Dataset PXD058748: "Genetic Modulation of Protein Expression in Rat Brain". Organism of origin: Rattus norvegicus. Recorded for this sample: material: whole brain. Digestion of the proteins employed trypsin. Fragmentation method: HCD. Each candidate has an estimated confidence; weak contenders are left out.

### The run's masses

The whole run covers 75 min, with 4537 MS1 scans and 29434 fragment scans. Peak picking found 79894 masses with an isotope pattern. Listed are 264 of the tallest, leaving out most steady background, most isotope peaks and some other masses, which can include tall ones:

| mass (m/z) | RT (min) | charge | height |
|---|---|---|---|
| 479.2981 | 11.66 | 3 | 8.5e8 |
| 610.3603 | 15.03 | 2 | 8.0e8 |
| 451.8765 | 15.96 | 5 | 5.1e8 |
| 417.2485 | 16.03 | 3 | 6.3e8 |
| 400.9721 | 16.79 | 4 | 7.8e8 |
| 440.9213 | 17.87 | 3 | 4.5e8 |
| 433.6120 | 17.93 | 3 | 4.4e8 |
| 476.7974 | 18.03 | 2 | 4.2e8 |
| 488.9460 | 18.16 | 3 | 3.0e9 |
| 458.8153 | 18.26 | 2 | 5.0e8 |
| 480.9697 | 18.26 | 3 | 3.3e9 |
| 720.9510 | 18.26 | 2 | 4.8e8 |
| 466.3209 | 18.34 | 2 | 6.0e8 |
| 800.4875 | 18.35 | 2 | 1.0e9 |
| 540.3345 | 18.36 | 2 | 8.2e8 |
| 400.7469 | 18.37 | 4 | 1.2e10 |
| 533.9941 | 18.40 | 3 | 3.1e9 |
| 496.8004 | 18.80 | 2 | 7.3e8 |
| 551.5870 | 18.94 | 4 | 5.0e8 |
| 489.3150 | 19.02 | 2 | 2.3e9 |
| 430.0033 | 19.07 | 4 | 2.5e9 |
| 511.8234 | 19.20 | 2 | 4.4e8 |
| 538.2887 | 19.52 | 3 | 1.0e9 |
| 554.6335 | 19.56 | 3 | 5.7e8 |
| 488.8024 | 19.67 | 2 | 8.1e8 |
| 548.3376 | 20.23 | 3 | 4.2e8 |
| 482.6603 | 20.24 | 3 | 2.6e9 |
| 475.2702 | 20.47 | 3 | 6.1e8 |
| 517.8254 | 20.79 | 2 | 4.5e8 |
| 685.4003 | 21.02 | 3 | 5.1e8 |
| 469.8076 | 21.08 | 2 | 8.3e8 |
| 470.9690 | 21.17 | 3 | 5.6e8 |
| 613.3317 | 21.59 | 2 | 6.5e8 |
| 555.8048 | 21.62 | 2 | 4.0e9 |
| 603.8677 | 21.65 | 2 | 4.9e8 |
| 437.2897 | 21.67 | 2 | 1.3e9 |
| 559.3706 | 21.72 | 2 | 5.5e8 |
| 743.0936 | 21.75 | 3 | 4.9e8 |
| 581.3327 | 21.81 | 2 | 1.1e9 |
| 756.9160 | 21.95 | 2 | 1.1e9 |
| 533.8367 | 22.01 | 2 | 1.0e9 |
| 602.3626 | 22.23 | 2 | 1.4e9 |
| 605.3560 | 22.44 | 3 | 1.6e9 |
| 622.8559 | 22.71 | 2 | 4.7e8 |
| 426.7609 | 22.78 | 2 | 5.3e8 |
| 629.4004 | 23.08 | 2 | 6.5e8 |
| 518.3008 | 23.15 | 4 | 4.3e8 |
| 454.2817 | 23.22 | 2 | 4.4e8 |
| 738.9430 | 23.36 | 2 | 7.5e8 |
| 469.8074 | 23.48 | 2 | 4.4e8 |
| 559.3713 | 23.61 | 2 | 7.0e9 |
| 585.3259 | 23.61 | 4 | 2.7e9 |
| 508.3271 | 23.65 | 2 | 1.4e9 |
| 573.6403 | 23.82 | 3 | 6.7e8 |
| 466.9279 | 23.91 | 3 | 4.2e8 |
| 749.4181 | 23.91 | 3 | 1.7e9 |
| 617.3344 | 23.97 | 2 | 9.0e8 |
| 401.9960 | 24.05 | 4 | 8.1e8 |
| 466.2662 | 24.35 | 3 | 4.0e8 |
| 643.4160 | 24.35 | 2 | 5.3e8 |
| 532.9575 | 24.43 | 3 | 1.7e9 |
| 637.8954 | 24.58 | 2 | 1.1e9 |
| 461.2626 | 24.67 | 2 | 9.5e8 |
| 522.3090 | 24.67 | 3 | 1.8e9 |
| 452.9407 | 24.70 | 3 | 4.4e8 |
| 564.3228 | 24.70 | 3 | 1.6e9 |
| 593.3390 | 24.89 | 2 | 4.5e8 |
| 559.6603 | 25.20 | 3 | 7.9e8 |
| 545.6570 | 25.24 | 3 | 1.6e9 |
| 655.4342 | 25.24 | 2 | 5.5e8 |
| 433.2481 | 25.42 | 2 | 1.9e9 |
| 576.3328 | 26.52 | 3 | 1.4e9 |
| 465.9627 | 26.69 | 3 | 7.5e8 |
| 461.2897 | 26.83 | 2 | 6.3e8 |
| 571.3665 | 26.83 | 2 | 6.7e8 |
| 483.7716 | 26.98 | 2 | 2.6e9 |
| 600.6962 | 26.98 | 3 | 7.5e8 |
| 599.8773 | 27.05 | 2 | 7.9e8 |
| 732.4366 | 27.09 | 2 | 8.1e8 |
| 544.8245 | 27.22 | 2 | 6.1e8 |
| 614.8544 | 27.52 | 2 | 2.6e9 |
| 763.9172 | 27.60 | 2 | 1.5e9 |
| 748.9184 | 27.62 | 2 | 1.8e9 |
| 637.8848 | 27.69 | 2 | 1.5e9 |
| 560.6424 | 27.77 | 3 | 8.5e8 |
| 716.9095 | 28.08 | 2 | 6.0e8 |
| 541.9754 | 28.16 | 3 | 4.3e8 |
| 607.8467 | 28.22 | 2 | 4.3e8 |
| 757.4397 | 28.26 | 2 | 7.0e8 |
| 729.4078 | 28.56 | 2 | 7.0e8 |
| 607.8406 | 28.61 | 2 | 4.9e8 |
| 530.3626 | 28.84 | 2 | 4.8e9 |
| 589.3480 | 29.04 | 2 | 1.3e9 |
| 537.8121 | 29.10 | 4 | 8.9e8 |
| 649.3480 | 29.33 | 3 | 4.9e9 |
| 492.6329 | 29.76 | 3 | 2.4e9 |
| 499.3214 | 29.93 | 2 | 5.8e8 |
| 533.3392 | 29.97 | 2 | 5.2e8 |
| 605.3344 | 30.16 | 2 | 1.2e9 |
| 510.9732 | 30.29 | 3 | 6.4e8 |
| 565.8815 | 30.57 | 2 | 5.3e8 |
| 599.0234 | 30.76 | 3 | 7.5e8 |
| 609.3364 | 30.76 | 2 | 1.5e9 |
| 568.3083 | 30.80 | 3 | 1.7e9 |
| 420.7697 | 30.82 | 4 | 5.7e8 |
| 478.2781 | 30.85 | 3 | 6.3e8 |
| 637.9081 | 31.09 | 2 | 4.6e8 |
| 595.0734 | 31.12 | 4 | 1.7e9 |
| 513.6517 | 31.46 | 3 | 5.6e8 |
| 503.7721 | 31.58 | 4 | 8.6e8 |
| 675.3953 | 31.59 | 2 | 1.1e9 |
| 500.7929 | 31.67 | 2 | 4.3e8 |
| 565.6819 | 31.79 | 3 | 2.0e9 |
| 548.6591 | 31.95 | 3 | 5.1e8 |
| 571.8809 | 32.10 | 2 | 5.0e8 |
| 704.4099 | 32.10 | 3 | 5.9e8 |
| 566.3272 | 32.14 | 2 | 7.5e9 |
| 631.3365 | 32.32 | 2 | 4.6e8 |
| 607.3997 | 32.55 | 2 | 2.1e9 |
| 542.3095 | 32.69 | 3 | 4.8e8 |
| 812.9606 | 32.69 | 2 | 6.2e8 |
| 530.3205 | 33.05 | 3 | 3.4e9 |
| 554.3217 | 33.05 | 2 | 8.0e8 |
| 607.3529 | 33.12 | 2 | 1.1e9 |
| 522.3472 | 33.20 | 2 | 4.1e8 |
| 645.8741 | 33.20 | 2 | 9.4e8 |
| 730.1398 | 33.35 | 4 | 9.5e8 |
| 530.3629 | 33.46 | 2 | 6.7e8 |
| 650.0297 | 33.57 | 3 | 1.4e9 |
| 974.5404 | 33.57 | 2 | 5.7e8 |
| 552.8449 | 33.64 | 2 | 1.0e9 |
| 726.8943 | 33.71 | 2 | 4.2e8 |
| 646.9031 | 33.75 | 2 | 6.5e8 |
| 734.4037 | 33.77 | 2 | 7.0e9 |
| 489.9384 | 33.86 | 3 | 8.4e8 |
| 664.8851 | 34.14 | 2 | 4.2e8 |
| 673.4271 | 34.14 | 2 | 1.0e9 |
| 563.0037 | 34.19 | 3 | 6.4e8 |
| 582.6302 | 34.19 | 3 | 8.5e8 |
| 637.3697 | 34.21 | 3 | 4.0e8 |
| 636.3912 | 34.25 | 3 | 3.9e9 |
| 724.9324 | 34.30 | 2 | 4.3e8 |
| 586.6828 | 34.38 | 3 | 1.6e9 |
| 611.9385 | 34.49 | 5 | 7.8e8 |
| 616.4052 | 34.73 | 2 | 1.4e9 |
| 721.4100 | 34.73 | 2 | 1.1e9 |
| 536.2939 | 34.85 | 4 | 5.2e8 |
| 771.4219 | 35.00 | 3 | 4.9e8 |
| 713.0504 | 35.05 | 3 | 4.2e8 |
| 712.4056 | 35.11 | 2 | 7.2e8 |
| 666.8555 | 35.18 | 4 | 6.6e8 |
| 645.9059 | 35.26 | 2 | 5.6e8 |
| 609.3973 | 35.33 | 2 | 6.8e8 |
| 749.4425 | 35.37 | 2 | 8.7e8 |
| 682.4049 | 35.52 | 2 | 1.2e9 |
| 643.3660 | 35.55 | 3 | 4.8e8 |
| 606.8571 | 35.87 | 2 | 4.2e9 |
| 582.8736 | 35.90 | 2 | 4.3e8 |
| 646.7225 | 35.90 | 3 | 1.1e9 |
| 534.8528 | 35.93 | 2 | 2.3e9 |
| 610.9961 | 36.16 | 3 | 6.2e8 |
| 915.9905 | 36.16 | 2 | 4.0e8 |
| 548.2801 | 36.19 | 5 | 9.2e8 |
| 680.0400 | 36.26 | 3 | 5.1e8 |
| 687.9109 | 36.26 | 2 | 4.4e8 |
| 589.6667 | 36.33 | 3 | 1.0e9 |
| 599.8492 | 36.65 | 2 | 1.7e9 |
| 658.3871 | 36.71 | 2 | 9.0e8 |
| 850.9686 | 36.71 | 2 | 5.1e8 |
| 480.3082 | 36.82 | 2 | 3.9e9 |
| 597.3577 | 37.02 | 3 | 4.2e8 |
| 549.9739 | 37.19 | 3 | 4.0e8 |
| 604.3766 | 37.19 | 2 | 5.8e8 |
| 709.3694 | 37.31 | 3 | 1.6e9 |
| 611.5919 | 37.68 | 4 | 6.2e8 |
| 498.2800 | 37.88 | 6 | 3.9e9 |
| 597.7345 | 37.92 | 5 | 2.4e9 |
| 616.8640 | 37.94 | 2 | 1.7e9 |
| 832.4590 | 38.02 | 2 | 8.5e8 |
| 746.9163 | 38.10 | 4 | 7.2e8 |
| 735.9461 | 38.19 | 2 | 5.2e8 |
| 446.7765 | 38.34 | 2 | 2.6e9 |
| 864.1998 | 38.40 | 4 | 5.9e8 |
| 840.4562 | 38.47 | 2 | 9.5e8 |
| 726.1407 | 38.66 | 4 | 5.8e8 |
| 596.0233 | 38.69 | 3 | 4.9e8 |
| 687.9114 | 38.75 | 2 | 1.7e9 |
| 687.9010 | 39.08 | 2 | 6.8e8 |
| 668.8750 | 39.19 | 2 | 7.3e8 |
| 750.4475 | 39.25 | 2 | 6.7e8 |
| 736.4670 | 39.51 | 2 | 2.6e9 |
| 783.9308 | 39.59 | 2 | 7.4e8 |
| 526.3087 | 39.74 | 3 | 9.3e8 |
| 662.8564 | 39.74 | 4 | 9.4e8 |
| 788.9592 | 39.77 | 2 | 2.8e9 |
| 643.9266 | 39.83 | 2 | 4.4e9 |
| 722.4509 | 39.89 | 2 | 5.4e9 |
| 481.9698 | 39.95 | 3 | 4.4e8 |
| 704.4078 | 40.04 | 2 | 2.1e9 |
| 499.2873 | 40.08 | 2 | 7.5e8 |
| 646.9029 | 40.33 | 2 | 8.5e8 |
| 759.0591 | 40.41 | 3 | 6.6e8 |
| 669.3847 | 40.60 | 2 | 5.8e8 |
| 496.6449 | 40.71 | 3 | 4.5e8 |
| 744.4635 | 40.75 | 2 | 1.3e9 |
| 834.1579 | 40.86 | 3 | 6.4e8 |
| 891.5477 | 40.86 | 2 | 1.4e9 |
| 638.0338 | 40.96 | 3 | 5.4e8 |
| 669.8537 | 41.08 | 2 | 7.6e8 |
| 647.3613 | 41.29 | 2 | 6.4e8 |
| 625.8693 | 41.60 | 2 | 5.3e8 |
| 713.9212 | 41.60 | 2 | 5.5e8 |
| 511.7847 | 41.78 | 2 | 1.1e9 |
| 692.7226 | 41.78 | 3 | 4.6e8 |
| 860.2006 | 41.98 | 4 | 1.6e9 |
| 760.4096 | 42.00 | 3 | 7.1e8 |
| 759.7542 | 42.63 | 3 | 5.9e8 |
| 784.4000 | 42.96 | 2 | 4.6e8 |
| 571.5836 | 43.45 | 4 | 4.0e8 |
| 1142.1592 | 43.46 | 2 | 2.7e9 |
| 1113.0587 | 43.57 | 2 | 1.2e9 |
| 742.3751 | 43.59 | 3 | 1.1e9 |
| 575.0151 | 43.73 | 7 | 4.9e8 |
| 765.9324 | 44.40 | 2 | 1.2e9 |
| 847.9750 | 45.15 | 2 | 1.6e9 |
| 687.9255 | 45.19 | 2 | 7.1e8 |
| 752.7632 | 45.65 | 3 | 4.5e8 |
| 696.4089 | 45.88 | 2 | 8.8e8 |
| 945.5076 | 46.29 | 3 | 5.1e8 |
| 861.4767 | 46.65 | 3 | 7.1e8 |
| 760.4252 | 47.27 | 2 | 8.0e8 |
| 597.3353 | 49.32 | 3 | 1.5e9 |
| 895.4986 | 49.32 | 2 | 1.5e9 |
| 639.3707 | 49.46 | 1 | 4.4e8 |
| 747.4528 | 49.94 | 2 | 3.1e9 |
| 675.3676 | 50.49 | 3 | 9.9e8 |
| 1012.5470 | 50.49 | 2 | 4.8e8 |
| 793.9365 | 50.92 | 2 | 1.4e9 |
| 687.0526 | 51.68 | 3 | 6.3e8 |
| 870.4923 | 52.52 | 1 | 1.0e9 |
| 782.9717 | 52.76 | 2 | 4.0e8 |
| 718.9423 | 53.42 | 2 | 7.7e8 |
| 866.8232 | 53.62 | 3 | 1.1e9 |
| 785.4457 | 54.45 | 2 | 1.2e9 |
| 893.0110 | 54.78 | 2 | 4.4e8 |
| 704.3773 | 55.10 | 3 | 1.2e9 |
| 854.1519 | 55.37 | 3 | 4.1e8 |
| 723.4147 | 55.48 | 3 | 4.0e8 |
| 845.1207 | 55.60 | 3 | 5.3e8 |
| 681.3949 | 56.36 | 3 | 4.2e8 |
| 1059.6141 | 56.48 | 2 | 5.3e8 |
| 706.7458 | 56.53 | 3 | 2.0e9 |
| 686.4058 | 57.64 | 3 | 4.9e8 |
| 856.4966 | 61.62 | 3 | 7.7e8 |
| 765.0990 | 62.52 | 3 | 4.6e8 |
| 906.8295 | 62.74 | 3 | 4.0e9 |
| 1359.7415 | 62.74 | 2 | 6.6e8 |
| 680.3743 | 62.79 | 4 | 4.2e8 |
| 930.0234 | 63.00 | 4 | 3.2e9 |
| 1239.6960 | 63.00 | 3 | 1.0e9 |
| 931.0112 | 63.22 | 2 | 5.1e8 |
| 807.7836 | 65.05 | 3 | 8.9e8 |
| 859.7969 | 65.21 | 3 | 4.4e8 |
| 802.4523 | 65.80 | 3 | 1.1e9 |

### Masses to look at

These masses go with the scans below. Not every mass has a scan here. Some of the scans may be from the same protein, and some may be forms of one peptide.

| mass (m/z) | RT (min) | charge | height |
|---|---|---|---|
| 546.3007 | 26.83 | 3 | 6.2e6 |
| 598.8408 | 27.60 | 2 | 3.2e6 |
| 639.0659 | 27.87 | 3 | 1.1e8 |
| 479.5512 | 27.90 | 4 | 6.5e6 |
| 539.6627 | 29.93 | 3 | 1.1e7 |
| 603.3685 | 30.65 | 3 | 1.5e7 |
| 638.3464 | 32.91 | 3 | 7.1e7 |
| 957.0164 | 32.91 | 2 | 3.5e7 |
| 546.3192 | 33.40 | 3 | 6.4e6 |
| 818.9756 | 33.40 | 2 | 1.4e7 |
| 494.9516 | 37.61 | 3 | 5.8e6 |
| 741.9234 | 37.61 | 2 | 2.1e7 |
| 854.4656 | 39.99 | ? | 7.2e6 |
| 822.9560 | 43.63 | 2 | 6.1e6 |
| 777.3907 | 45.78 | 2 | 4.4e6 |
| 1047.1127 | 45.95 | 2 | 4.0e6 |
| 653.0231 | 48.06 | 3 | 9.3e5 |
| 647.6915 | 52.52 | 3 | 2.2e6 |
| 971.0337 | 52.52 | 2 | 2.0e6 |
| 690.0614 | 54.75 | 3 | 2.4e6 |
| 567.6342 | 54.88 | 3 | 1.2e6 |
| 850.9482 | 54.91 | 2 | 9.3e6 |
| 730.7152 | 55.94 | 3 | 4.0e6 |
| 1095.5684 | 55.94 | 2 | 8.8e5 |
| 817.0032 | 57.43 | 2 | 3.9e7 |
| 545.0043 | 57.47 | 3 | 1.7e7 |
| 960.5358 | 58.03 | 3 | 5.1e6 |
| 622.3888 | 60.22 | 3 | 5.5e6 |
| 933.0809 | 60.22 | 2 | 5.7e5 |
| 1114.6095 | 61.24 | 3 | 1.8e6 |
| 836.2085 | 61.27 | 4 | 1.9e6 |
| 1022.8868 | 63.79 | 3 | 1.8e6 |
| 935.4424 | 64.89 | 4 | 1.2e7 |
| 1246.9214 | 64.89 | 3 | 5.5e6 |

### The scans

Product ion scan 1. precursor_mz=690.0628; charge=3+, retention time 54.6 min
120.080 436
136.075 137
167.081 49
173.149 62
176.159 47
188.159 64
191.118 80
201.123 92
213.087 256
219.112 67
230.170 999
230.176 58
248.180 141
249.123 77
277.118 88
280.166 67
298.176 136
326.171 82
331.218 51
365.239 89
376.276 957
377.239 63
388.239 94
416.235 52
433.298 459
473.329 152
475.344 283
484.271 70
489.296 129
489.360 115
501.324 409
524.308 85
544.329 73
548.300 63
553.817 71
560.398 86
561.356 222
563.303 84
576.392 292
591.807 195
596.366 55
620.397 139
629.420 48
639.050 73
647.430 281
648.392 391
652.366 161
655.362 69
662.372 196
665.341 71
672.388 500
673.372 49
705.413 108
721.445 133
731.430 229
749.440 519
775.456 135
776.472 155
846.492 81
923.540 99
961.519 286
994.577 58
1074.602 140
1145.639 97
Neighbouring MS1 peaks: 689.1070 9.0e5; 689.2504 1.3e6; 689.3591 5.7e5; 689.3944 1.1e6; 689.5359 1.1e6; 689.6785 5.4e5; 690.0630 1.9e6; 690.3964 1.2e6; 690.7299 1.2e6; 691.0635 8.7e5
Peptide call: (tmt)-TGLFTPDLAFEATVK(tmt)
How sure: 0.99
Assignments:
230.170: whole tag
376.276: y1+
749.440: b5+
120.080: immonium F
501.324: b3+
648.392: b4+
576.392: y3+
961.519: b7+
475.344: y2+
647.430: y4+
213.087: int. PD
731.430: b5-H2O+
776.472: y5+
473.329: a3+
1074.602: b8+
620.397: a4+
721.445: a5+
923.540: y6+
1145.639: b9+
388.239: b2+
201.123: int. TV
277.118: int. FE
326.171: int. PDL
846.492: b6+
191.118: int. AF-CO
249.123: int. FT
219.112: int. AF
994.577: y7+
331.218: b1+
629.420: y4-H2O+
Apparently also in the isolation window: (tmt)-ADFVLAANSYDLAIK(tmt), 3+, precursor 690.39. Ions: b2+ 416.235, y2+ 489.360, y3+ 560.398, b3+ 563.303, b4+ 662.372, b5+ 775.456

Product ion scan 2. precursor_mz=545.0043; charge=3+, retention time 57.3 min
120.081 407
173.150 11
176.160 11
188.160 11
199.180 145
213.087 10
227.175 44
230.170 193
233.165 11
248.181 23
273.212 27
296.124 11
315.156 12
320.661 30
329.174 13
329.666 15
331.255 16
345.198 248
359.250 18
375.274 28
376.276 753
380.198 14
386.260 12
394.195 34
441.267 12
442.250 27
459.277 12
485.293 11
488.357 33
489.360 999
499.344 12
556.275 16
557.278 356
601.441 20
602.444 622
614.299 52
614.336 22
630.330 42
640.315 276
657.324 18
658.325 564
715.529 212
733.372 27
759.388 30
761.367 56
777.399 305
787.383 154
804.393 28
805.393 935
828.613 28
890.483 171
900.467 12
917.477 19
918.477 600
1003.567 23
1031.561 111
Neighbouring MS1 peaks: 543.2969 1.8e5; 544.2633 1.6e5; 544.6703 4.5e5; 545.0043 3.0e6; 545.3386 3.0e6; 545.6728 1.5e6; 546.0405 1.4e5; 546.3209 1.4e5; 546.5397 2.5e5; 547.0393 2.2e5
Peptide call: (tmt)-DPDTFLIIIK(tmt)
How sure: 0.99
Assignments:
489.360: y2+
805.393: b5+
376.276: y1+
602.444: y3+
918.477: b6+
658.325: b4+
120.081: immonium F
557.278: b3+
777.399: a5+
640.315: b4-H2O+
345.198: b1+
715.529: y4+
230.170: whole tag
890.483: a6+
787.383: b5-H2O+
199.180: int. LI-CO
1031.561: b7+
227.175: int. LI
630.330: a4+
828.613: y5+
442.250: b2+
1003.567: a7+
359.250: y1-NH3+
900.467: b6-H2O+
213.087: int. PD

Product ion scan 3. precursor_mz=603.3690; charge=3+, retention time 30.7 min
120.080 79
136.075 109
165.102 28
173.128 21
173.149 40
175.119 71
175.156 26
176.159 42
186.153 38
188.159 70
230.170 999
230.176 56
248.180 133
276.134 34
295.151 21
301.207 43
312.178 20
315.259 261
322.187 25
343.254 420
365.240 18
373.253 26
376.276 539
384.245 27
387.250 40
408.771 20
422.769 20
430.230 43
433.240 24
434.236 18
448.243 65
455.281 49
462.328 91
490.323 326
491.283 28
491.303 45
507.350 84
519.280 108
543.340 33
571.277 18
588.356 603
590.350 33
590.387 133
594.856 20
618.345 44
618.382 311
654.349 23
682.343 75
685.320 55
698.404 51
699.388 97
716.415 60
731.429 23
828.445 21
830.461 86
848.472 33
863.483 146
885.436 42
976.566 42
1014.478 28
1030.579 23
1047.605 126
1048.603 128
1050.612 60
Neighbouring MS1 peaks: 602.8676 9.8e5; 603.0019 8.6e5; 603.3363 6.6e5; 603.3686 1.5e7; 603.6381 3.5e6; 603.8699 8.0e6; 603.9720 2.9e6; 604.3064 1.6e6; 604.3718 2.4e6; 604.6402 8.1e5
Peptide call: (tmt)-K(tmt)GEALQAFEK(tmt)
How sure: 0.90
Assignments:
230.170: whole tag
376.276: y1+
120.080: immonium F
387.250: b3++
543.340: b6++
422.769: b4++

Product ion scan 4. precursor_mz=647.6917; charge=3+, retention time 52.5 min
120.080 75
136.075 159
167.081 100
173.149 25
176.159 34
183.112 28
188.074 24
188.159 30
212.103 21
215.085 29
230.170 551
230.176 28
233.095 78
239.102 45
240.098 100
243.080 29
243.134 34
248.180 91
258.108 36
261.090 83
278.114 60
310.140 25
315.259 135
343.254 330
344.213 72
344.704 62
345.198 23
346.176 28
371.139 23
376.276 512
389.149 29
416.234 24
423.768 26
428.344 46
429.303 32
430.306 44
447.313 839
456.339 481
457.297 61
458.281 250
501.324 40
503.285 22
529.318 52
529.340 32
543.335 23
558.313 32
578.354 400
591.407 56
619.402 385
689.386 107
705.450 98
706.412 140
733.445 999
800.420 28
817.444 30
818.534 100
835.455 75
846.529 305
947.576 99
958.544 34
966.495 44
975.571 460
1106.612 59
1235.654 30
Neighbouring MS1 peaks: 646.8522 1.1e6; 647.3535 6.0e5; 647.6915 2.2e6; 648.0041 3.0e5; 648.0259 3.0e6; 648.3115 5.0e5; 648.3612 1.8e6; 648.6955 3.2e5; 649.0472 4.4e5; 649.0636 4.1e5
Peptide call: (tmt)-LLYNLEMEQMAK(tmt)
How sure: 0.99
Assignments:
733.445: b4+
447.313: y2+
230.170: whole tag
376.276: y1+
456.339: b2+
975.571: b6+
578.354: y3+
619.402: b3+
343.254: b1+
846.529: b5+
136.075: immonium Y
706.412: y4+
315.259: a1+
689.386: y4-NH3+
240.098: int. EQ-H2O
818.534: a5+
947.576: a6+
705.450: a4+
261.090: int. EM
233.095: int. EM-CO
835.455: y5+
278.114: int. YN
1106.612: b7+
591.407: a3+
428.344: a2+
966.495: y6+
258.108: int. EQ
243.134: int. LE
958.544: b6-NH3+
429.303: y2-H2O+
817.444: y5-H2O+
1235.654: b8+
389.149: int. MEQ
243.080: int. EM-H2O
345.198: y4-NH3++
371.139: int. MEQ-H2O

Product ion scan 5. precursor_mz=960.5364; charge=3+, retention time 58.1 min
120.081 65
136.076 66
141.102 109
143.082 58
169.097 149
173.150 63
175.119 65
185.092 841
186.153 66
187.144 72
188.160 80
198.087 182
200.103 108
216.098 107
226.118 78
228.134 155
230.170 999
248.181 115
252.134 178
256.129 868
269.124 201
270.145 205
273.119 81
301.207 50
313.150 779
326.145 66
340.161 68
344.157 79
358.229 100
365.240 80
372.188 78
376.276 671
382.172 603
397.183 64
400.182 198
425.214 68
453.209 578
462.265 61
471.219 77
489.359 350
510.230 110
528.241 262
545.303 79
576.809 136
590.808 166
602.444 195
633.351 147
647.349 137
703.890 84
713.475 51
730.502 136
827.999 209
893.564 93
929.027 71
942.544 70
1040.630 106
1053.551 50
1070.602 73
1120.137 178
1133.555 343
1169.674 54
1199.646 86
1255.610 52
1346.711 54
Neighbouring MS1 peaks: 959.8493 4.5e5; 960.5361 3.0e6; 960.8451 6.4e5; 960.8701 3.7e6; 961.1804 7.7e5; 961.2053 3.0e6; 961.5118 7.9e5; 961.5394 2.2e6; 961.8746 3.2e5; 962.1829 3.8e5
Peptide call: (ac)-AAAGSAGLPATISDK(tmt)QEFYQLLK(tmt)
How sure: 0.99
Assignments:
230.170: whole tag
256.129: b3+
185.092: b2+
313.150: b4+
376.276: y1+
382.172: b5-H2O+
453.209: b6-H2O+
489.359: y2+
528.241: b7+
827.999: y9++
270.145: int. PAT
400.182: b5+
602.444: y3+
198.087: int. AGS-H2O
252.134: int. PAT-H2O
1120.137: y15++
228.134: a3+
169.097: int. PA
730.502: y4+
510.230: b7-H2O+
141.102: int. PA-CO
200.103: int. AAG
216.098: int. AGS
1040.630: y6+
893.564: y5+
273.119: int. GSAG
372.188: a5+
471.219: b6+
929.027: y11++
136.076: immonium Y
120.081: immonium F
143.082: int. AA
1169.674: y7+
713.475: y4-NH3+

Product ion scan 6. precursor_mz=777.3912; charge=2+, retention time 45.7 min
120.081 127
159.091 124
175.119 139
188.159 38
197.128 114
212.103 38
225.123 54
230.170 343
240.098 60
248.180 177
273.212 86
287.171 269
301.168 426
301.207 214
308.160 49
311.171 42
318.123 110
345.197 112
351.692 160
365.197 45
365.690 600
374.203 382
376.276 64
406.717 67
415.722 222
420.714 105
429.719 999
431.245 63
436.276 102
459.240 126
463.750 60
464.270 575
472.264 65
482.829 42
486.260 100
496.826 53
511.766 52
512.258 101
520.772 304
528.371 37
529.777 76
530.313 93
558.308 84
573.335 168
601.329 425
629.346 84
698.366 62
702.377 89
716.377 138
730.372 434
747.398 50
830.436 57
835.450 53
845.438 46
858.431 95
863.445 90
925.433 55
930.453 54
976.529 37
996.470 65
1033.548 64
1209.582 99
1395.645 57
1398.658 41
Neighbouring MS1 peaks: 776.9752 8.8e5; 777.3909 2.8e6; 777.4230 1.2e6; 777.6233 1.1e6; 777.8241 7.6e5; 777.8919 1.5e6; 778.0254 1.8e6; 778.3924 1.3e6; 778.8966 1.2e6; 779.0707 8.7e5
Peptide call: (tmt)-DNVASFIGWC(cam)R
How sure: 0.99
Assignments:
230.170: whole tag
175.119: y1+
716.377: b5+
120.081: immonium F
459.240: b2+
159.091: immonium W
345.197: b1+
318.123: y2-NH3+
1209.582: y10+
530.313: a3+
863.445: b6+
629.346: b4+
558.308: b3+
996.470: y8+
1033.548: b8+
431.245: a2+
698.366: b5-H2O+
925.433: y7+
835.450: a6+
845.438: b6-H2O+
976.529: b7+

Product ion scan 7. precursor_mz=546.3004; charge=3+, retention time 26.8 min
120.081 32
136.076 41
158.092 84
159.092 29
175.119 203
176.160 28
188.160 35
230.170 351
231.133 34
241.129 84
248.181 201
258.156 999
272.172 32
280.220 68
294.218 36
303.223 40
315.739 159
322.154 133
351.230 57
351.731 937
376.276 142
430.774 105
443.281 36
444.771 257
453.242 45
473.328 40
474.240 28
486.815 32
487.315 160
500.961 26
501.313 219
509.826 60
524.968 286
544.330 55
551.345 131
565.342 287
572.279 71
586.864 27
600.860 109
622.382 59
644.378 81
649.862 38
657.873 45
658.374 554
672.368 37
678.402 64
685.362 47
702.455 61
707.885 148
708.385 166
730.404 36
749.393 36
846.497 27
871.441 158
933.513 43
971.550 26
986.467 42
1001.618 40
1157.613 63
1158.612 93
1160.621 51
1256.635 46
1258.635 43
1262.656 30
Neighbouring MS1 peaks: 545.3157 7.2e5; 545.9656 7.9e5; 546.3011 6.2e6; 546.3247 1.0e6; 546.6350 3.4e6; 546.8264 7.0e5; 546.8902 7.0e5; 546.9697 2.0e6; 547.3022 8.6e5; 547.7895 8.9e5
Peptide call: (tmt)-K(tmt)DWLQADM(ox)R
How sure: 0.99
Assignments:
258.156: y2-CH4SO+
351.731: b2++
658.374: b7++
230.170: whole tag
565.342: b5++
524.968: precursor-CH4SO+++
444.771: b3++
501.313: b4++
175.119: y1+
871.441: y7-CH4SO+
322.154: y2+
600.860: b6++
158.092: y1-NH3+
572.279: y5-CH4SO+
702.455: b2+
685.362: y6-CH4SO+
986.467: y8-CH4SO+
1001.618: b4+
649.862: b7-NH3++
294.218: b1++
159.092: immonium W

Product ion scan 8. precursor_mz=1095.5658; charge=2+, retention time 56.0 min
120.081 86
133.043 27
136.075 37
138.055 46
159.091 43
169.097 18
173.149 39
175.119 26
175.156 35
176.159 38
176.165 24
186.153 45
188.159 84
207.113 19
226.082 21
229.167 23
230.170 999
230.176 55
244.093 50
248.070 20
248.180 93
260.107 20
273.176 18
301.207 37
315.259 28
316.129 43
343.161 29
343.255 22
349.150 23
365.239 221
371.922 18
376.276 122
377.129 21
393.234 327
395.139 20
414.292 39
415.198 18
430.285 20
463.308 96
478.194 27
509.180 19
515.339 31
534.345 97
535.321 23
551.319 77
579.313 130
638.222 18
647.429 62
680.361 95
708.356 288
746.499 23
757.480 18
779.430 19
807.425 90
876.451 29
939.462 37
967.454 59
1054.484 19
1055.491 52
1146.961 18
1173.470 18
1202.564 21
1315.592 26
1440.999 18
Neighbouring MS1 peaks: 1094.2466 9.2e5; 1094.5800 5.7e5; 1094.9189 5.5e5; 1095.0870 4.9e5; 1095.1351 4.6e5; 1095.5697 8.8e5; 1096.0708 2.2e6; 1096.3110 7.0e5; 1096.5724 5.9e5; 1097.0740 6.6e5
Peptide call: (tmt)-YWEVC(cam)SFNEVLASK(tmt)
How sure: 0.99
Assignments:
230.170: whole tag
393.234: b1+
708.356: b3+
365.239: a1+
579.313: b2+
376.276: y1+
534.345: y3+
463.308: y2+
680.361: a3+
807.425: b4+
120.081: immonium F
551.319: a2+
647.429: y4+
967.454: b5+
244.093: int. NE
159.091: immonium W
316.129: int. WE
939.462: a5+
136.075: immonium Y
343.161: int. NEV
478.194: int. SFNE
133.043: immonium C(cam)
1315.592: b8+
349.150: int. SFN
746.499: y5+
226.082: int. NE-H2O
377.129: int. C(cam)SF-H2O
395.139: int. C(cam)SF
248.070: int. C(cam)S
260.107: int. VC(cam)
1054.484: b6+
509.180: int. C(cam)SFN
779.430: a4+
415.198: int. WEV

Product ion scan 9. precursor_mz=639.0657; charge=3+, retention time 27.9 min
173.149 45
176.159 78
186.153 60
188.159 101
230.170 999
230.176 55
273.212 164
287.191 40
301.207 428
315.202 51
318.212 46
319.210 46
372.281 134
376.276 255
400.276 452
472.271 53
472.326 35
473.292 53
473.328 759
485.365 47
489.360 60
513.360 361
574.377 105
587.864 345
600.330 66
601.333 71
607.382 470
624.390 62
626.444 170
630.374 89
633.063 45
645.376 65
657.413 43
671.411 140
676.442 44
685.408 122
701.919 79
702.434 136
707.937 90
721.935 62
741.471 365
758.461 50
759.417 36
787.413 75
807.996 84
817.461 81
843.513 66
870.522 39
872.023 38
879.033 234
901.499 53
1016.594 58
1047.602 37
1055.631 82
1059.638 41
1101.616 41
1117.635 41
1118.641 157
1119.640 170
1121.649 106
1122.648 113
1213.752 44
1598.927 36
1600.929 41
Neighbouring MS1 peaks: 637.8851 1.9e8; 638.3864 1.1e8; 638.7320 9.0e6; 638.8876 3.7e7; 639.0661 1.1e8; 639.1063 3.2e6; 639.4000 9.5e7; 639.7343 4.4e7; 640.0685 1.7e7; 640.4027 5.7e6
Peptide call: (tmt)-AVLIDK(tmt)DQTPK(tmt)
How sure: 0.99
Assignments:
230.170: whole tag
473.328: y2+
607.382: b7++
400.276: b2+
301.207: b1+
741.471: b5+
513.360: b3+
587.864: y6++
376.276: y1+
626.444: b4+
273.212: a1+
671.411: b8++
702.434: y4+
372.281: a2+
685.408: y4-NH3+
574.377: y3+
807.996: y10++
817.461: y5+
701.919: y8++
645.376: y7++
721.935: b9++
473.292: int. DK(tmt)
758.461: y9++
485.365: a3+
633.063: precursor-H2O+++
1213.752: b7+

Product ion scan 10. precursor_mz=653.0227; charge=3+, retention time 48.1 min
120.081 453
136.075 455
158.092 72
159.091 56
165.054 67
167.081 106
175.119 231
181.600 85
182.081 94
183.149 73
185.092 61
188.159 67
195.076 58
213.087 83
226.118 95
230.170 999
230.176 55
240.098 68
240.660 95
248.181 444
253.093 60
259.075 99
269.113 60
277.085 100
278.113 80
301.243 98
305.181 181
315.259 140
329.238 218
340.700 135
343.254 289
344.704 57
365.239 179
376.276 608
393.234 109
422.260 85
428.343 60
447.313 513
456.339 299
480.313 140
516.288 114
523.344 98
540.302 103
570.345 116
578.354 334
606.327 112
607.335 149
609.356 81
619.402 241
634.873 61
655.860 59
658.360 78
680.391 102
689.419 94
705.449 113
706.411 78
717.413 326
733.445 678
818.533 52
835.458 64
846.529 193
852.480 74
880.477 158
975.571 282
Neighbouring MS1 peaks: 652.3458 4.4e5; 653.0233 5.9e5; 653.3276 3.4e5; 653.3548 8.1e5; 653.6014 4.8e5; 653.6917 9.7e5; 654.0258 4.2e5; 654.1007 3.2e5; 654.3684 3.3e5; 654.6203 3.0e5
Compared with scan 4, the neutral mass is about 15.99 Da heavier. The peaks in common include that scan's b4+, b5+, b6+, y1+, y2+, y3+, y4+ and y5+.
Peptide call: (tmt)-LLYNLEM(ox)EQMAK(tmt)
How sure: 0.99
Assignments:
230.170: whole tag
733.445: b4+
376.276: y1+
447.313: y2+
136.075: immonium Y
578.354: y3+
456.339: b2+
343.254: b1+
975.571: b6+
619.402: b3+
846.529: b5+
315.259: a1+
705.449: a4+
706.411: y4+
835.458: y5+
428.343: a2+
818.533: a5+

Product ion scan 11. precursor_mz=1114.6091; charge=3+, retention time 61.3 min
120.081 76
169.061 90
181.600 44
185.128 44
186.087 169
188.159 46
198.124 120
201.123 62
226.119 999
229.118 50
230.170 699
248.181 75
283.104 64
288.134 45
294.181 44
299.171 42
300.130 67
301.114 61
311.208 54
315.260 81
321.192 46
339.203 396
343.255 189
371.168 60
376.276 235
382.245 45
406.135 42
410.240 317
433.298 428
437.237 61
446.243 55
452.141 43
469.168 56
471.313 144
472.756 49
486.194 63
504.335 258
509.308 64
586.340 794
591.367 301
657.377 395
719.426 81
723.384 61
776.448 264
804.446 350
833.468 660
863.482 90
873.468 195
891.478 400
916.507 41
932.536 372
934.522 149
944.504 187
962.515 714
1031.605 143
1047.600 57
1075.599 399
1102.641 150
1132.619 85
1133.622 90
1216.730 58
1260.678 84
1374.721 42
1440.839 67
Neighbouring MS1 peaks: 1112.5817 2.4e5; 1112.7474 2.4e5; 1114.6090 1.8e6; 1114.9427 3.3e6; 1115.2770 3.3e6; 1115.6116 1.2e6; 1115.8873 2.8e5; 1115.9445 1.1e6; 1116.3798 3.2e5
Peptide call: (tmt)-LQDAFSAIGQNADLDLPQIAVVGGQSAGK(tmt)
How sure: 0.99
Assignments:
226.119: int. PQ
586.340: b3+
962.515: b7+
230.170: whole tag
833.468: y7+
433.298: y2+
891.478: b6+
1075.599: b8+
339.203: int. LPQ
657.377: b4+
932.536: y8+
804.446: b5+
410.240: int. PQIA
591.367: y4+
776.448: y6+
504.335: y3+
376.276: y1+
873.468: b6-H2O+
343.255: b1+
944.504: b7-H2O+
186.087: int. GQ
1102.641: y10+
934.522: a7+
471.313: b2+
1031.605: y9+
198.124: int. PQ-CO
863.482: a6+
1133.622: b9+ 13C
1132.619: b9+
1260.678: b10+
719.426: y5+
315.260: a1+
120.081: immonium F
300.130: int. GQN
1440.839: y13+
509.308: int. PQIAV
201.123: int. DL-CO
301.114: int. NAD
371.168: int. GQNA
1047.600: a8+
229.118: int. DL
185.128: int. AI
1374.721: b11+
299.171: int. IGQ

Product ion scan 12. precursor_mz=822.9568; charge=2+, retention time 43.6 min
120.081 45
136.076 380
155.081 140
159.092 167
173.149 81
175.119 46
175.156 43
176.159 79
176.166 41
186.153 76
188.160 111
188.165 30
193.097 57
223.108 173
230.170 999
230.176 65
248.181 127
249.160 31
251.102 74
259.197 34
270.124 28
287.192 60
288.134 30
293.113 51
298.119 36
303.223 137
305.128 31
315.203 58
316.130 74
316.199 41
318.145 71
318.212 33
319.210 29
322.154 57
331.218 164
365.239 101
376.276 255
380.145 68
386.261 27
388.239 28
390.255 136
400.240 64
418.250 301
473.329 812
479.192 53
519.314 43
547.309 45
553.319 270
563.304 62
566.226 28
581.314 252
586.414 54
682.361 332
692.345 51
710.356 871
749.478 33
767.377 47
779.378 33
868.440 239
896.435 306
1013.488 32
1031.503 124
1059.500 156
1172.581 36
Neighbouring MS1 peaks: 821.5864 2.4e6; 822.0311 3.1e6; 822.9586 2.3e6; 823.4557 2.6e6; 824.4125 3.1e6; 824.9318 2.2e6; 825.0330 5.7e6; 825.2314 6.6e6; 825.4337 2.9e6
Peptide call: (tmt)-TSYEWYIPK(tmt)
How sure: 0.99
Assignments:
230.170: whole tag
710.356: b4+
473.329: y2+
136.076: immonium Y
682.361: a4+
896.435: b5+
418.250: b2+
553.319: a3+
376.276: y1+
581.314: b3+
868.440: a5+
223.108: int. SY-CO
159.092: immonium W
331.218: b1+
1059.500: b6+
303.223: a1+
390.255: a2+
1031.503: a6+
316.130: int. EW
251.102: int. SY
380.145: int. SYE
400.240: b2-H2O+
563.304: b3-H2O+
586.414: y3+
479.192: int. YEW
692.345: b4-H2O+
293.113: int. YE
1172.581: b7+
298.119: int. EW-H2O
749.478: y4+
288.134: int. EW-CO
566.226: int. SYEW

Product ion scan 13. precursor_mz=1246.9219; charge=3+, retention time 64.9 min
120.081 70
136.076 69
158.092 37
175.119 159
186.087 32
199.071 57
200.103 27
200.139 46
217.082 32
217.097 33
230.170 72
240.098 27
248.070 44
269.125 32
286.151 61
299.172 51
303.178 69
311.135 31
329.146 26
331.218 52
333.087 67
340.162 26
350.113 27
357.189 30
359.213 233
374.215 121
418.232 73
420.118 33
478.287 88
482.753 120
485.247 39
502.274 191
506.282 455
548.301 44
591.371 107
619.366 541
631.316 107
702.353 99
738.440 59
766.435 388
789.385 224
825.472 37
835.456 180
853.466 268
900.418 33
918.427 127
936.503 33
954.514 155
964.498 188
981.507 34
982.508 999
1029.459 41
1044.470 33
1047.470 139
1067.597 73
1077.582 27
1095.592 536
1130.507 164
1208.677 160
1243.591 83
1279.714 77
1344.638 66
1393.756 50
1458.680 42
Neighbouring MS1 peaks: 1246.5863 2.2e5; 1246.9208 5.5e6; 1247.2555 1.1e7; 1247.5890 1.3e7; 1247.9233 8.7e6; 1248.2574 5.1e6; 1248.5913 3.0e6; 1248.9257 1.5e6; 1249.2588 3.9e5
Peptide call: (tmt)-EFIFSELLANLYSC(cam)GDQNTLM(ox)EESAEQAQR
How sure: 0.99
Assignments:
982.508: b6+
619.366: b3+
1095.592: b7+
506.282: b2+
766.435: b4+
853.466: b5+
359.213: b1+
789.385: y7+
502.274: y4+
964.498: b6-H2O+
835.456: b5-H2O+
1130.507: y10-CH4SO+
1208.677: b8+
175.119: y1+
954.514: a6+
1047.470: y9+
918.427: y8+
374.215: y3+
631.316: y5+
591.371: a3+
702.353: y6+
478.287: a2+
1243.591: y11-CH4SO+
1279.714: b9+
1067.597: a7+
230.170: whole tag
120.081: immonium F
303.178: y2+
136.076: immonium Y
333.087: int. C(cam)GD
1344.638: y12-CH4SO+
286.151: y2-NH3+
738.440: a4+
199.071: int. SE-H2O
331.218: a1+
299.172: int. LAN
1393.756: b10+
248.070: int. SC(cam)
1458.680: y13-CH4SO+
1029.459: y9-H2O+
485.247: y4-NH3+
825.472: a5+
158.092: y1-NH3+
420.118: int. SC(cam)GD
900.418: y8-H2O+
186.087: int. AN
217.082: int. SE
311.135: int. AEQ-H2O
357.189: y3-NH3+
1077.582: b7-H2O+
200.103: int. QA
329.146: int. AEQ

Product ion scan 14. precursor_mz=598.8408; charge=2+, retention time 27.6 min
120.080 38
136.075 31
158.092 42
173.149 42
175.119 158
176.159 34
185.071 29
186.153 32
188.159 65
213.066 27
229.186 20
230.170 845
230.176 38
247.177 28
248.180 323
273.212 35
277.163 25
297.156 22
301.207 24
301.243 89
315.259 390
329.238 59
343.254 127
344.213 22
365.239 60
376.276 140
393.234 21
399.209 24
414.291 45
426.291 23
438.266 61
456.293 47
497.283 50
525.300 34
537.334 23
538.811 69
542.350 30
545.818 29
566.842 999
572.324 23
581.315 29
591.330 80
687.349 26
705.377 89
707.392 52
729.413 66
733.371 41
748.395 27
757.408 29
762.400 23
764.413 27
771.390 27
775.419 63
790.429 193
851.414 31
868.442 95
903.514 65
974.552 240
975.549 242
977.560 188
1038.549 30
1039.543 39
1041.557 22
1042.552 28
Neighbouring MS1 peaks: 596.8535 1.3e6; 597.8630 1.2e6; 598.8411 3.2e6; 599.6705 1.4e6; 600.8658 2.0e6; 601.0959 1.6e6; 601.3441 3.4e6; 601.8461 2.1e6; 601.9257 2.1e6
Peptide call: (tmt)-VPPWNAQR
How sure: 0.90
Assignments:
230.170: whole tag
175.119: y1+
868.442: y7+
301.243: a1+
329.238: b1+
158.092: y1-NH3+
851.414: y7-NH3+
771.390: y6+
426.291: b2+

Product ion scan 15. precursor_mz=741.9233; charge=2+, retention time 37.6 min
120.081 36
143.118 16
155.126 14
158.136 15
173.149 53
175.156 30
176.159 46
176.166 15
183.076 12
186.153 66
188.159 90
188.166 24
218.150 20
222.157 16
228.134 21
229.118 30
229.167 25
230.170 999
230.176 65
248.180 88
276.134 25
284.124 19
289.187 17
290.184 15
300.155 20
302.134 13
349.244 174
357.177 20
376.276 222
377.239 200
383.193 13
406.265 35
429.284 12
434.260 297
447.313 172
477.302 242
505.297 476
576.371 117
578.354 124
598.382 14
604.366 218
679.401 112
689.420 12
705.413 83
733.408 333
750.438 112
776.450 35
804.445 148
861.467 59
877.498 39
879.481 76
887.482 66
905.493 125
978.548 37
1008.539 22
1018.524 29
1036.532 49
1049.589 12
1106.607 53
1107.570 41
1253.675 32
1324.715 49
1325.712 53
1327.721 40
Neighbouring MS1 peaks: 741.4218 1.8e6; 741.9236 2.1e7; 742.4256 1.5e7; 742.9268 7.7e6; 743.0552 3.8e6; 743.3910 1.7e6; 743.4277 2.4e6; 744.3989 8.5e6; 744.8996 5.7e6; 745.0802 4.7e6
Peptide call: (tmt)-FGAVEATMAK(tmt)
How sure: 0.99
Assignments:
230.170: whole tag
505.297: b3+
733.408: b5+
434.260: b2+
477.302: a3+
376.276: y1+
604.366: b4+
377.239: b1+
349.244: a1+
447.313: y2+
804.445: b6+
905.493: b7+
578.354: y3+
576.371: a4+
750.438: y5+
679.401: y4+
705.413: a5+
879.481: y6+
887.482: b7-H2O+
861.467: y6-H2O+
1106.607: y9+
1036.532: b8+
1107.570: b9+
877.498: a7+
978.548: y7+
120.081: immonium F
776.450: a6+
406.265: a2+
229.118: int. VE
1018.524: b8-H2O+
1008.539: a8+
228.134: int. GAV
300.155: int. AVE
357.177: int. GAVE
284.124: int. EAT-H2O
302.134: int. EAT
1049.589: y8+

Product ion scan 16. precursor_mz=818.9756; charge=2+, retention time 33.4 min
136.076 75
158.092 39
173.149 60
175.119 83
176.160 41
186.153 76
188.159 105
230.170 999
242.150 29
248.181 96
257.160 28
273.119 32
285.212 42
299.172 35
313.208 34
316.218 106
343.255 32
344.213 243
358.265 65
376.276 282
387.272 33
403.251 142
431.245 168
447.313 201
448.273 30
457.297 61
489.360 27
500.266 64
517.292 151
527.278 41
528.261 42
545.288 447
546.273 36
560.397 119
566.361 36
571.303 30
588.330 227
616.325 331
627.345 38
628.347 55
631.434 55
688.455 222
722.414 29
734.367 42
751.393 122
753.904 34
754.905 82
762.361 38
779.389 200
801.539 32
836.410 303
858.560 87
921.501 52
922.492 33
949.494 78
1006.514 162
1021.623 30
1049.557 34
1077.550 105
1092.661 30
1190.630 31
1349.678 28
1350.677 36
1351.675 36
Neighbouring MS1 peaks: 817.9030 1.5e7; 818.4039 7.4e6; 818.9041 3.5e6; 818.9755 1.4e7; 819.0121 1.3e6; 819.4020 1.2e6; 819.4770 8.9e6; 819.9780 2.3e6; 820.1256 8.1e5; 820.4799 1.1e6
Peptide call: (tmt)-NSNAYGIGALAK(tmt)
How sure: 0.99
Assignments:
230.170: whole tag
545.288: b3+
616.325: b4+
836.410: b6+
376.276: y1+
344.213: b1+
588.330: a4+
688.455: y5+
447.313: y2+
779.389: b5+
431.245: b2+
1006.514: b8+
517.292: a3+
403.251: a2+
751.393: a5+
560.397: y3+
316.218: a1+
1077.550: b9+
858.560: y7+
949.494: b7+
136.076: immonium Y
358.265: y1-H2O+
631.434: y4+
921.501: a7+
528.261: b3-NH3+
527.278: b3-H2O+
762.361: b5-NH3+
299.172: int. GIGA
1049.557: a9+
273.119: int. SNA
801.539: y6+
1190.630: b10+
1021.623: y8+
1092.661: y9+
242.150: int. IGA

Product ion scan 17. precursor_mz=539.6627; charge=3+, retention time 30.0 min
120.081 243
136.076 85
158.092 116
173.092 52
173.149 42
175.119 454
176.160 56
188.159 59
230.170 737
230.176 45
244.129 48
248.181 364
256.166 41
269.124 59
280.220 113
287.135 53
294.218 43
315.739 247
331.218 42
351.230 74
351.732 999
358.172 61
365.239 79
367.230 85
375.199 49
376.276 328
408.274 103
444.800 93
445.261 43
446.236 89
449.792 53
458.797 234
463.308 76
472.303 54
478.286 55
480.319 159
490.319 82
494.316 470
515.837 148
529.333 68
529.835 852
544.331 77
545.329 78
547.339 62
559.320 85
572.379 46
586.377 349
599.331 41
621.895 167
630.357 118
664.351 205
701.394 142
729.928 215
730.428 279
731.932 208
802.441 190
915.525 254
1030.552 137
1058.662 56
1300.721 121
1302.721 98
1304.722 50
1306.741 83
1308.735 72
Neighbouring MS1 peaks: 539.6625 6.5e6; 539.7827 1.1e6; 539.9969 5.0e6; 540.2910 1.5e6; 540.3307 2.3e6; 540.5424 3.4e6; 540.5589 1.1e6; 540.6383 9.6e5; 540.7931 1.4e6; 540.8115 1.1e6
Peptide call: (tmt)-K(tmt)DITAALAAER
How sure: 0.99
Assignments:
351.732: b2++
529.835: b6++
230.170: whole tag
494.316: b5++
175.119: y1+
586.377: b7++
915.525: y9+
458.797: b4++
802.441: y8+
621.895: b8++
701.394: y7+
1030.552: y10+
630.357: y6+
158.092: y1-NH3+
408.274: b3++
446.236: y4+
559.320: y5+
358.172: y3-NH3+
1058.662: b6+
287.135: y2-NH3+
449.792: b4-H2O++
173.092: int. TA
375.199: y3+
244.129: int. TAA
294.218: b1++
256.166: int. AAL

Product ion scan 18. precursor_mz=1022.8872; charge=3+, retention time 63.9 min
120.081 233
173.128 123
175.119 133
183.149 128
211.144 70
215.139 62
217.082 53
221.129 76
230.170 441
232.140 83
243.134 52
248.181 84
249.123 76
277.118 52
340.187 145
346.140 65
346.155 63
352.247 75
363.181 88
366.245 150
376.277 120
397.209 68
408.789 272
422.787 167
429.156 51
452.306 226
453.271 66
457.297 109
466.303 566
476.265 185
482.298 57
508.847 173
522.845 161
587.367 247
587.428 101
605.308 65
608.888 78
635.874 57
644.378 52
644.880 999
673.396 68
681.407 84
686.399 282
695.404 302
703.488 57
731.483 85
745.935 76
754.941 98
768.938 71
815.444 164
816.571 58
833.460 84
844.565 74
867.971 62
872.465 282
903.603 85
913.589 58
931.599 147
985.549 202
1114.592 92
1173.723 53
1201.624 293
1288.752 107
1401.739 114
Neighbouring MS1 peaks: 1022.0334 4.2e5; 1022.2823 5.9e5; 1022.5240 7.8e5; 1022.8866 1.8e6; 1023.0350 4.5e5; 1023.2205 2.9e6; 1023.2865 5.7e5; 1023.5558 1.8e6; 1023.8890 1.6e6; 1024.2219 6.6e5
Peptide call: (tmt)-K(tmt)GSLSIEDTFESISELGPLELMGR
How sure: 0.99
Assignments:
644.880: b8++
466.303: b5++
230.170: whole tag
695.404: b9++
1201.624: y11+
872.465: y8+
686.399: b9-H2O++
587.367: b7++
120.081: immonium F
985.549: y9+
476.265: y4+
422.787: b4++
815.444: y7+
522.845: b6++
366.245: b3++
931.599: b5+
340.187: int. PLE
175.119: y1+
183.149: int. PL-CO
1401.739: y13+
457.297: b5-H2O++
1288.752: b8+
587.428: b1+
1114.592: y10+
363.181: y3+
731.483: b3+
903.603: a5+
833.460: b11++
232.140: y2+
249.123: int. TF
221.129: int. TF-CO
844.565: b4+
768.938: b10++
211.144: int. PL
397.209: int. ELGP
453.271: int. PLEL
605.308: y5+
346.155: y3-NH3+
867.971: b12-H2O++
215.139: int. IE-CO
913.589: b5-H2O+
816.571: a4+
635.874: b8-H2O++
703.488: a3+
217.082: int. DT
1173.723: b7+
243.134: int. IE
277.118: int. FE

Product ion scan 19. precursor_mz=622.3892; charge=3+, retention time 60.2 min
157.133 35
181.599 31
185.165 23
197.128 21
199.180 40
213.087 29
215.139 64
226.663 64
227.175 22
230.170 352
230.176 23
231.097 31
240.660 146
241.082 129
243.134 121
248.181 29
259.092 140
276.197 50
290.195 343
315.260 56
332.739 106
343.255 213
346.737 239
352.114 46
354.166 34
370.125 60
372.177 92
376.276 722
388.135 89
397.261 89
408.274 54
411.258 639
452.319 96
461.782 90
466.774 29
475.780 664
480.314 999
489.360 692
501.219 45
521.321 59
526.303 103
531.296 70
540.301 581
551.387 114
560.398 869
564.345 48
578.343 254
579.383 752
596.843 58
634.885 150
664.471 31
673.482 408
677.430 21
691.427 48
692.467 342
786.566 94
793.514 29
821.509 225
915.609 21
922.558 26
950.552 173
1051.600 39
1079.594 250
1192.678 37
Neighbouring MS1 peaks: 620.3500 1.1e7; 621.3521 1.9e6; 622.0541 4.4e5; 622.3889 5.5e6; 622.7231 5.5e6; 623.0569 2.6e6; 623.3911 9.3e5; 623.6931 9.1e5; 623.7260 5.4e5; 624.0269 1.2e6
Peptide call: (tmt)-LHVLEEELLALK(tmt)
How sure: 0.99
Assignments:
480.314: b2+
560.398: y3+
579.383: b3+
376.276: y1+
489.360: y2+
475.780: b6++
411.258: b5++
540.301: b7++
673.482: y4+
230.170: whole tag
290.195: b3++
692.467: b4+
578.343: y8-H2O++
1079.594: b7+
346.737: b4++
821.509: b5+
343.255: b1+
950.552: b6+
634.885: y9-H2O++
240.660: b2++
259.092: int. EE
241.082: int. EE-H2O
243.134: int. LE
551.387: a3+
452.319: a2+
786.566: y5+
372.177: int. LEE
388.135: int. EEE
531.296: b7-H2O++
215.139: int. LE-CO
370.125: int. EEE-H2O
596.843: b8++
315.260: a1+
501.219: int. LEEE
199.180: int. LL-CO
1051.600: a7+
1192.678: b8+
354.166: int. LEE-H2O
664.471: a4+
231.097: int. EE-CO
466.774: b6-H2O++
793.514: a5+
922.558: a6+
227.175: int. LL
915.609: y6+

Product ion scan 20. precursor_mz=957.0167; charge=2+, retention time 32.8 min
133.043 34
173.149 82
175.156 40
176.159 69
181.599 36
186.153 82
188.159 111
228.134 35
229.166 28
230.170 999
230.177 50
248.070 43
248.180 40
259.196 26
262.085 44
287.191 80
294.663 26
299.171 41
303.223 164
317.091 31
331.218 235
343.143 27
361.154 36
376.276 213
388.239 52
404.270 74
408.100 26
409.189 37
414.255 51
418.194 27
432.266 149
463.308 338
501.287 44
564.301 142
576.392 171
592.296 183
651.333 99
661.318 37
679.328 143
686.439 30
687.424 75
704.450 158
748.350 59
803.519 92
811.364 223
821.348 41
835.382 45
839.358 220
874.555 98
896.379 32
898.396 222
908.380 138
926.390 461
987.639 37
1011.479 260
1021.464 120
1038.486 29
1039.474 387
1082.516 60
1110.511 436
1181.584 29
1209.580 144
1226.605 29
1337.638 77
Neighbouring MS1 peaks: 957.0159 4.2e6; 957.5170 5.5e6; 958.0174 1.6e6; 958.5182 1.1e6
Peptide call: (tmt)-TTC(cam)SC(cam)SLAVQLSK(tmt)
How sure: 0.99
Assignments:
230.170: whole tag
926.390: b6+
1110.511: b8+
1039.474: b7+
463.308: y2+
1011.479: a7+
331.218: b1+
811.364: a5+
898.396: a6+
839.358: b5+
376.276: y1+
592.296: b3+
576.392: y3+
303.223: a1+
704.450: y4+
432.266: b2+
1209.580: b9+
679.328: b4+
564.301: a3+
908.380: b6-H2O+
1021.464: b7-H2O+
651.333: a4+
874.555: y6+
803.519: y5+
1337.638: b10+
687.424: y4-NH3+
404.270: a2+
1082.516: a8+
414.255: b2-H2O+
262.085: int. TC(cam)
248.070: int. C(cam)S
299.171: int. AVQ
821.348: b5-H2O+
661.318: b4-H2O+
987.639: y7+
361.154: int. C(cam)SL
228.134: int. VQ
133.043: immonium C(cam)
686.439: y4-H2O+
1181.584: a9+
343.143: int. C(cam)SL-H2O
408.100: int. C(cam)SC(cam)

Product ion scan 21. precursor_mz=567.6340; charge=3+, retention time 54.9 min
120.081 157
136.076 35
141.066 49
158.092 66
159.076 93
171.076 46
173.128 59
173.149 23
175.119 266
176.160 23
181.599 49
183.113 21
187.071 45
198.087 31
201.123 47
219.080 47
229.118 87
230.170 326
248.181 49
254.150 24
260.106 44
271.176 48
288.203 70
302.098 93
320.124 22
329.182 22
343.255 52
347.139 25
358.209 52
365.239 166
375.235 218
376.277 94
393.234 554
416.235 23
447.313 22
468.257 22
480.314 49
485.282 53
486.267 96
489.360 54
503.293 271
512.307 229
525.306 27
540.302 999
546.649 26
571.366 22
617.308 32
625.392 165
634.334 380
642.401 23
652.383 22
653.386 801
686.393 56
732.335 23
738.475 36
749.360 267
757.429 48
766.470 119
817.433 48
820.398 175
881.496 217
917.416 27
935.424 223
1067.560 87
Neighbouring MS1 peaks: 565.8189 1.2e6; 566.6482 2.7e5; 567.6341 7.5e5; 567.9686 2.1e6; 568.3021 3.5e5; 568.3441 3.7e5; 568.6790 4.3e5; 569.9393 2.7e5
Peptide call: (tmt)-YFLLDADMQSLR
How sure: 0.99
Assignments:
540.302: b2+
653.386: b3+
393.234: b1+
634.334: y5+
230.170: whole tag
503.293: y4+
749.360: y6+
175.119: y1+
512.307: a2+
935.424: y8+
375.235: y3+
881.496: b5+
820.398: y7+
365.239: a1+
625.392: a3+
120.081: immonium F
766.470: b4+
486.267: y4-NH3+
302.098: int. DAD
159.076: int. DA-CO
229.118: int. LD
1067.560: b7+
288.203: y2+
158.092: y1-NH3+
173.128: int. SL-CO
485.282: y4-H2O+
358.209: y3-NH3+
271.176: y2-NH3+
201.123: int. SL
187.071: int. DA
260.106: int. MQ
738.475: a4+
136.076: immonium Y
617.308: y5-NH3+
917.416: y8-H2O+
347.139: int. MQS
732.335: y6-NH3+
329.182: int. QSL
183.113: int. SL-H2O

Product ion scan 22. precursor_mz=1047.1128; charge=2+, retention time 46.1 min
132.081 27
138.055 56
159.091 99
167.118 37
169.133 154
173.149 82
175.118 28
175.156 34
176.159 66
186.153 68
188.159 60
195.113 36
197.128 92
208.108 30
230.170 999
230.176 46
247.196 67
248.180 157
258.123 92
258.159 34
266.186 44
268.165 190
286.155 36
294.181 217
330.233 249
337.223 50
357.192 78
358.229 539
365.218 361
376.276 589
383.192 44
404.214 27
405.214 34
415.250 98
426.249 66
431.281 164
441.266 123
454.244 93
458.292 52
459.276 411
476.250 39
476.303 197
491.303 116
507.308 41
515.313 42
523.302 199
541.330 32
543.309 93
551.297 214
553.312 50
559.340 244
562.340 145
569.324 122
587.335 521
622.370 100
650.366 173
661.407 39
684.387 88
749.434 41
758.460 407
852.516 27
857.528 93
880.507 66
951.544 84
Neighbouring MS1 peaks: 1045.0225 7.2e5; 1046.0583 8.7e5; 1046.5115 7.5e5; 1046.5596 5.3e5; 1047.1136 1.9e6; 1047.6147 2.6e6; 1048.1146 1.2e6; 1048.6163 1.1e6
Peptide call: (tmt)-QTQPPVAWVVPVADK(tmt)
How sure: 0.99
Assignments:
230.170: whole tag
376.276: y1+
358.229: b1+
587.335: b3+
459.276: b2+
758.460: y5+
365.218: int. PPVA
330.233: a1+
559.340: a3+
294.181: int. PPV
551.297: int. PPVAW
268.165: int. PVA
650.366: int. PPVAWV
431.281: a2+
169.133: int. PV-CO
562.340: y3+
441.266: b2-H2O+
569.324: b3-H2O+
491.303: y2+
159.091: immonium W
454.244: int. PVAW
857.528: y6+
258.123: int. AW
197.128: int. PV
684.387: b4+
951.544: b7+
357.192: int. VAW
880.507: b6+
553.312: int. PVAWV
383.192: int. PVAD
661.407: y4+
167.118: int. PP-CO
195.113: int. PP
286.155: int. WV
258.159: int. WV-CO
852.516: a6+

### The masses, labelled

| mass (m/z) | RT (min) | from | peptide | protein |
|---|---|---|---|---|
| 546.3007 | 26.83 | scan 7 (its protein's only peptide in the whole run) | (tmt)-K(tmt)DWLQADM(ox)R | Slc12a2 (rests on one peptide) |
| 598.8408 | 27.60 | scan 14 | (tmt)-VPPWNAQR | Syt12 |
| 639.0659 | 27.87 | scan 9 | (tmt)-AVLIDK(tmt)DQTPK(tmt) | Hibch |
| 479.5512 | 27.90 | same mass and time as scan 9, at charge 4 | (tmt)-AVLIDK(tmt)DQTPK(tmt) | Hibch |
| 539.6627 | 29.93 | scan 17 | (tmt)-K(tmt)DITAALAAER | Dnm1 |
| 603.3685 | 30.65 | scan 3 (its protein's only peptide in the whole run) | (tmt)-K(tmt)GEALQAFEK(tmt) | Map9 (rests on one peptide) |
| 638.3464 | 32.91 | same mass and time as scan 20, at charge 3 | (tmt)-TTC(cam)SC(cam)SLAVQLSK(tmt) | Get3 |
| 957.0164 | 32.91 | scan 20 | (tmt)-TTC(cam)SC(cam)SLAVQLSK(tmt) | Get3 |
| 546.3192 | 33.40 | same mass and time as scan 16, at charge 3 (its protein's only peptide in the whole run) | (tmt)-NSNAYGIGALAK(tmt) | Fam131b (rests on one peptide) |
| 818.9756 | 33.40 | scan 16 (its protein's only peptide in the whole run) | (tmt)-NSNAYGIGALAK(tmt) | Fam131b (rests on one peptide) |
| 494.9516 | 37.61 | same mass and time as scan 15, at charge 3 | (tmt)-FGAVEATMAK(tmt) | Ptges2 |
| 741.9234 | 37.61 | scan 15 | (tmt)-FGAVEATMAK(tmt) | Ptges2 |
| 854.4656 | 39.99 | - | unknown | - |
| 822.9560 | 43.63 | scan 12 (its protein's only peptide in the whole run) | (tmt)-TSYEWYIPK(tmt) | Trappc11 (rests on one peptide) |
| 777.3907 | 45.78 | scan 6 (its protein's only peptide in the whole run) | (tmt)-DNVASFIGWC(cam)R | Gas2l1 (rests on one peptide) |
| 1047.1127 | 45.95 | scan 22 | (tmt)-QTQPPVAWVVPVADK(tmt) | Eps15l1 |
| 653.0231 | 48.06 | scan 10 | (tmt)-LLYNLEM(ox)EQMAK(tmt) | Arfgef1 |
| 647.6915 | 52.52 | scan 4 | (tmt)-LLYNLEMEQMAK(tmt) | Arfgef1 |
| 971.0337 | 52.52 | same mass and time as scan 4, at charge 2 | (tmt)-LLYNLEMEQMAK(tmt) | Arfgef1 |
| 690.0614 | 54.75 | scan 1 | (tmt)-TGLFTPDLAFEATVK(tmt) | Dnm1 |
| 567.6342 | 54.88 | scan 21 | (tmt)-YFLLDADMQSLR | Plcl2 |
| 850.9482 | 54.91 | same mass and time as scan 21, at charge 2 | (tmt)-YFLLDADMQSLR | Plcl2 |
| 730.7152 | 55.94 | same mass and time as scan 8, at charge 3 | (tmt)-YWEVC(cam)SFNEVLASK(tmt) | Plcl2 |
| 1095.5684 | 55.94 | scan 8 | (tmt)-YWEVC(cam)SFNEVLASK(tmt) | Plcl2 |
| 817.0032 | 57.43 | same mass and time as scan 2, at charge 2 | (tmt)-DPDTFLIIIK(tmt) | Hibch |
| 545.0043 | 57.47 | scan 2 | (tmt)-DPDTFLIIIK(tmt) | Hibch |
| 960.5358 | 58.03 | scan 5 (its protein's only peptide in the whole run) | (ac)-AAAGSAGLPATISDK(tmt)QEFYQLLK(tmt) | Ranbp6 (rests on one peptide) |
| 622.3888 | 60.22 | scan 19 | (tmt)-LHVLEEELLALK(tmt) | Hibch |
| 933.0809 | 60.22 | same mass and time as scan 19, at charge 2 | (tmt)-LHVLEEELLALK(tmt) | Hibch |
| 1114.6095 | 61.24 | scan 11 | (tmt)-LQDAFSAIGQNADLDLPQIAVVGGQSAGK(tmt) | Dnm1 |
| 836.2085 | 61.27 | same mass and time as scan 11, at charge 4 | (tmt)-LQDAFSAIGQNADLDLPQIAVVGGQSAGK(tmt) | Dnm1 |
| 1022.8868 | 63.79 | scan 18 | (tmt)-K(tmt)GSLSIEDTFESISELGPLELMGR | Syt12 |
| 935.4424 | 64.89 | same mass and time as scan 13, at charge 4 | (tmt)-EFIFSELLANLYSC(cam)GDQNTLM(ox)EESAEQAQR | Dnm1 |
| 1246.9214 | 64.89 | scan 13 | (tmt)-EFIFSELLANLYSC(cam)GDQNTLM(ox)EESAEQAQR | Dnm1 |

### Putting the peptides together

- Scans 1, 11, 13 and 17: 4 peptides of Dynamin-1 (Dnm1, P21575). These scans cover residues 16-44, 246-256, 400-414 and 695-724 of its 864 residues.
- Scans 2, 9 and 19: 3 peptides of 3-hydroxyisobutyryl-CoA hydrolase, mitochondrial (Hibch, Q5XIE6). These scans cover residues 77-86, 221-232 and 347-357 of its 385 residues.
- Scans 8 and 21: 2 peptides of Phosphoinositide phospholipase C (Plcl2, F1M324). These scans cover residues 163-174 and 643-656 of its 1128 residues.
- Scans 14 and 18: 2 peptides of Synaptotagmin-12 (Syt12, P97610). These scans cover residues 78-85 and 95-118 of its 421 residues.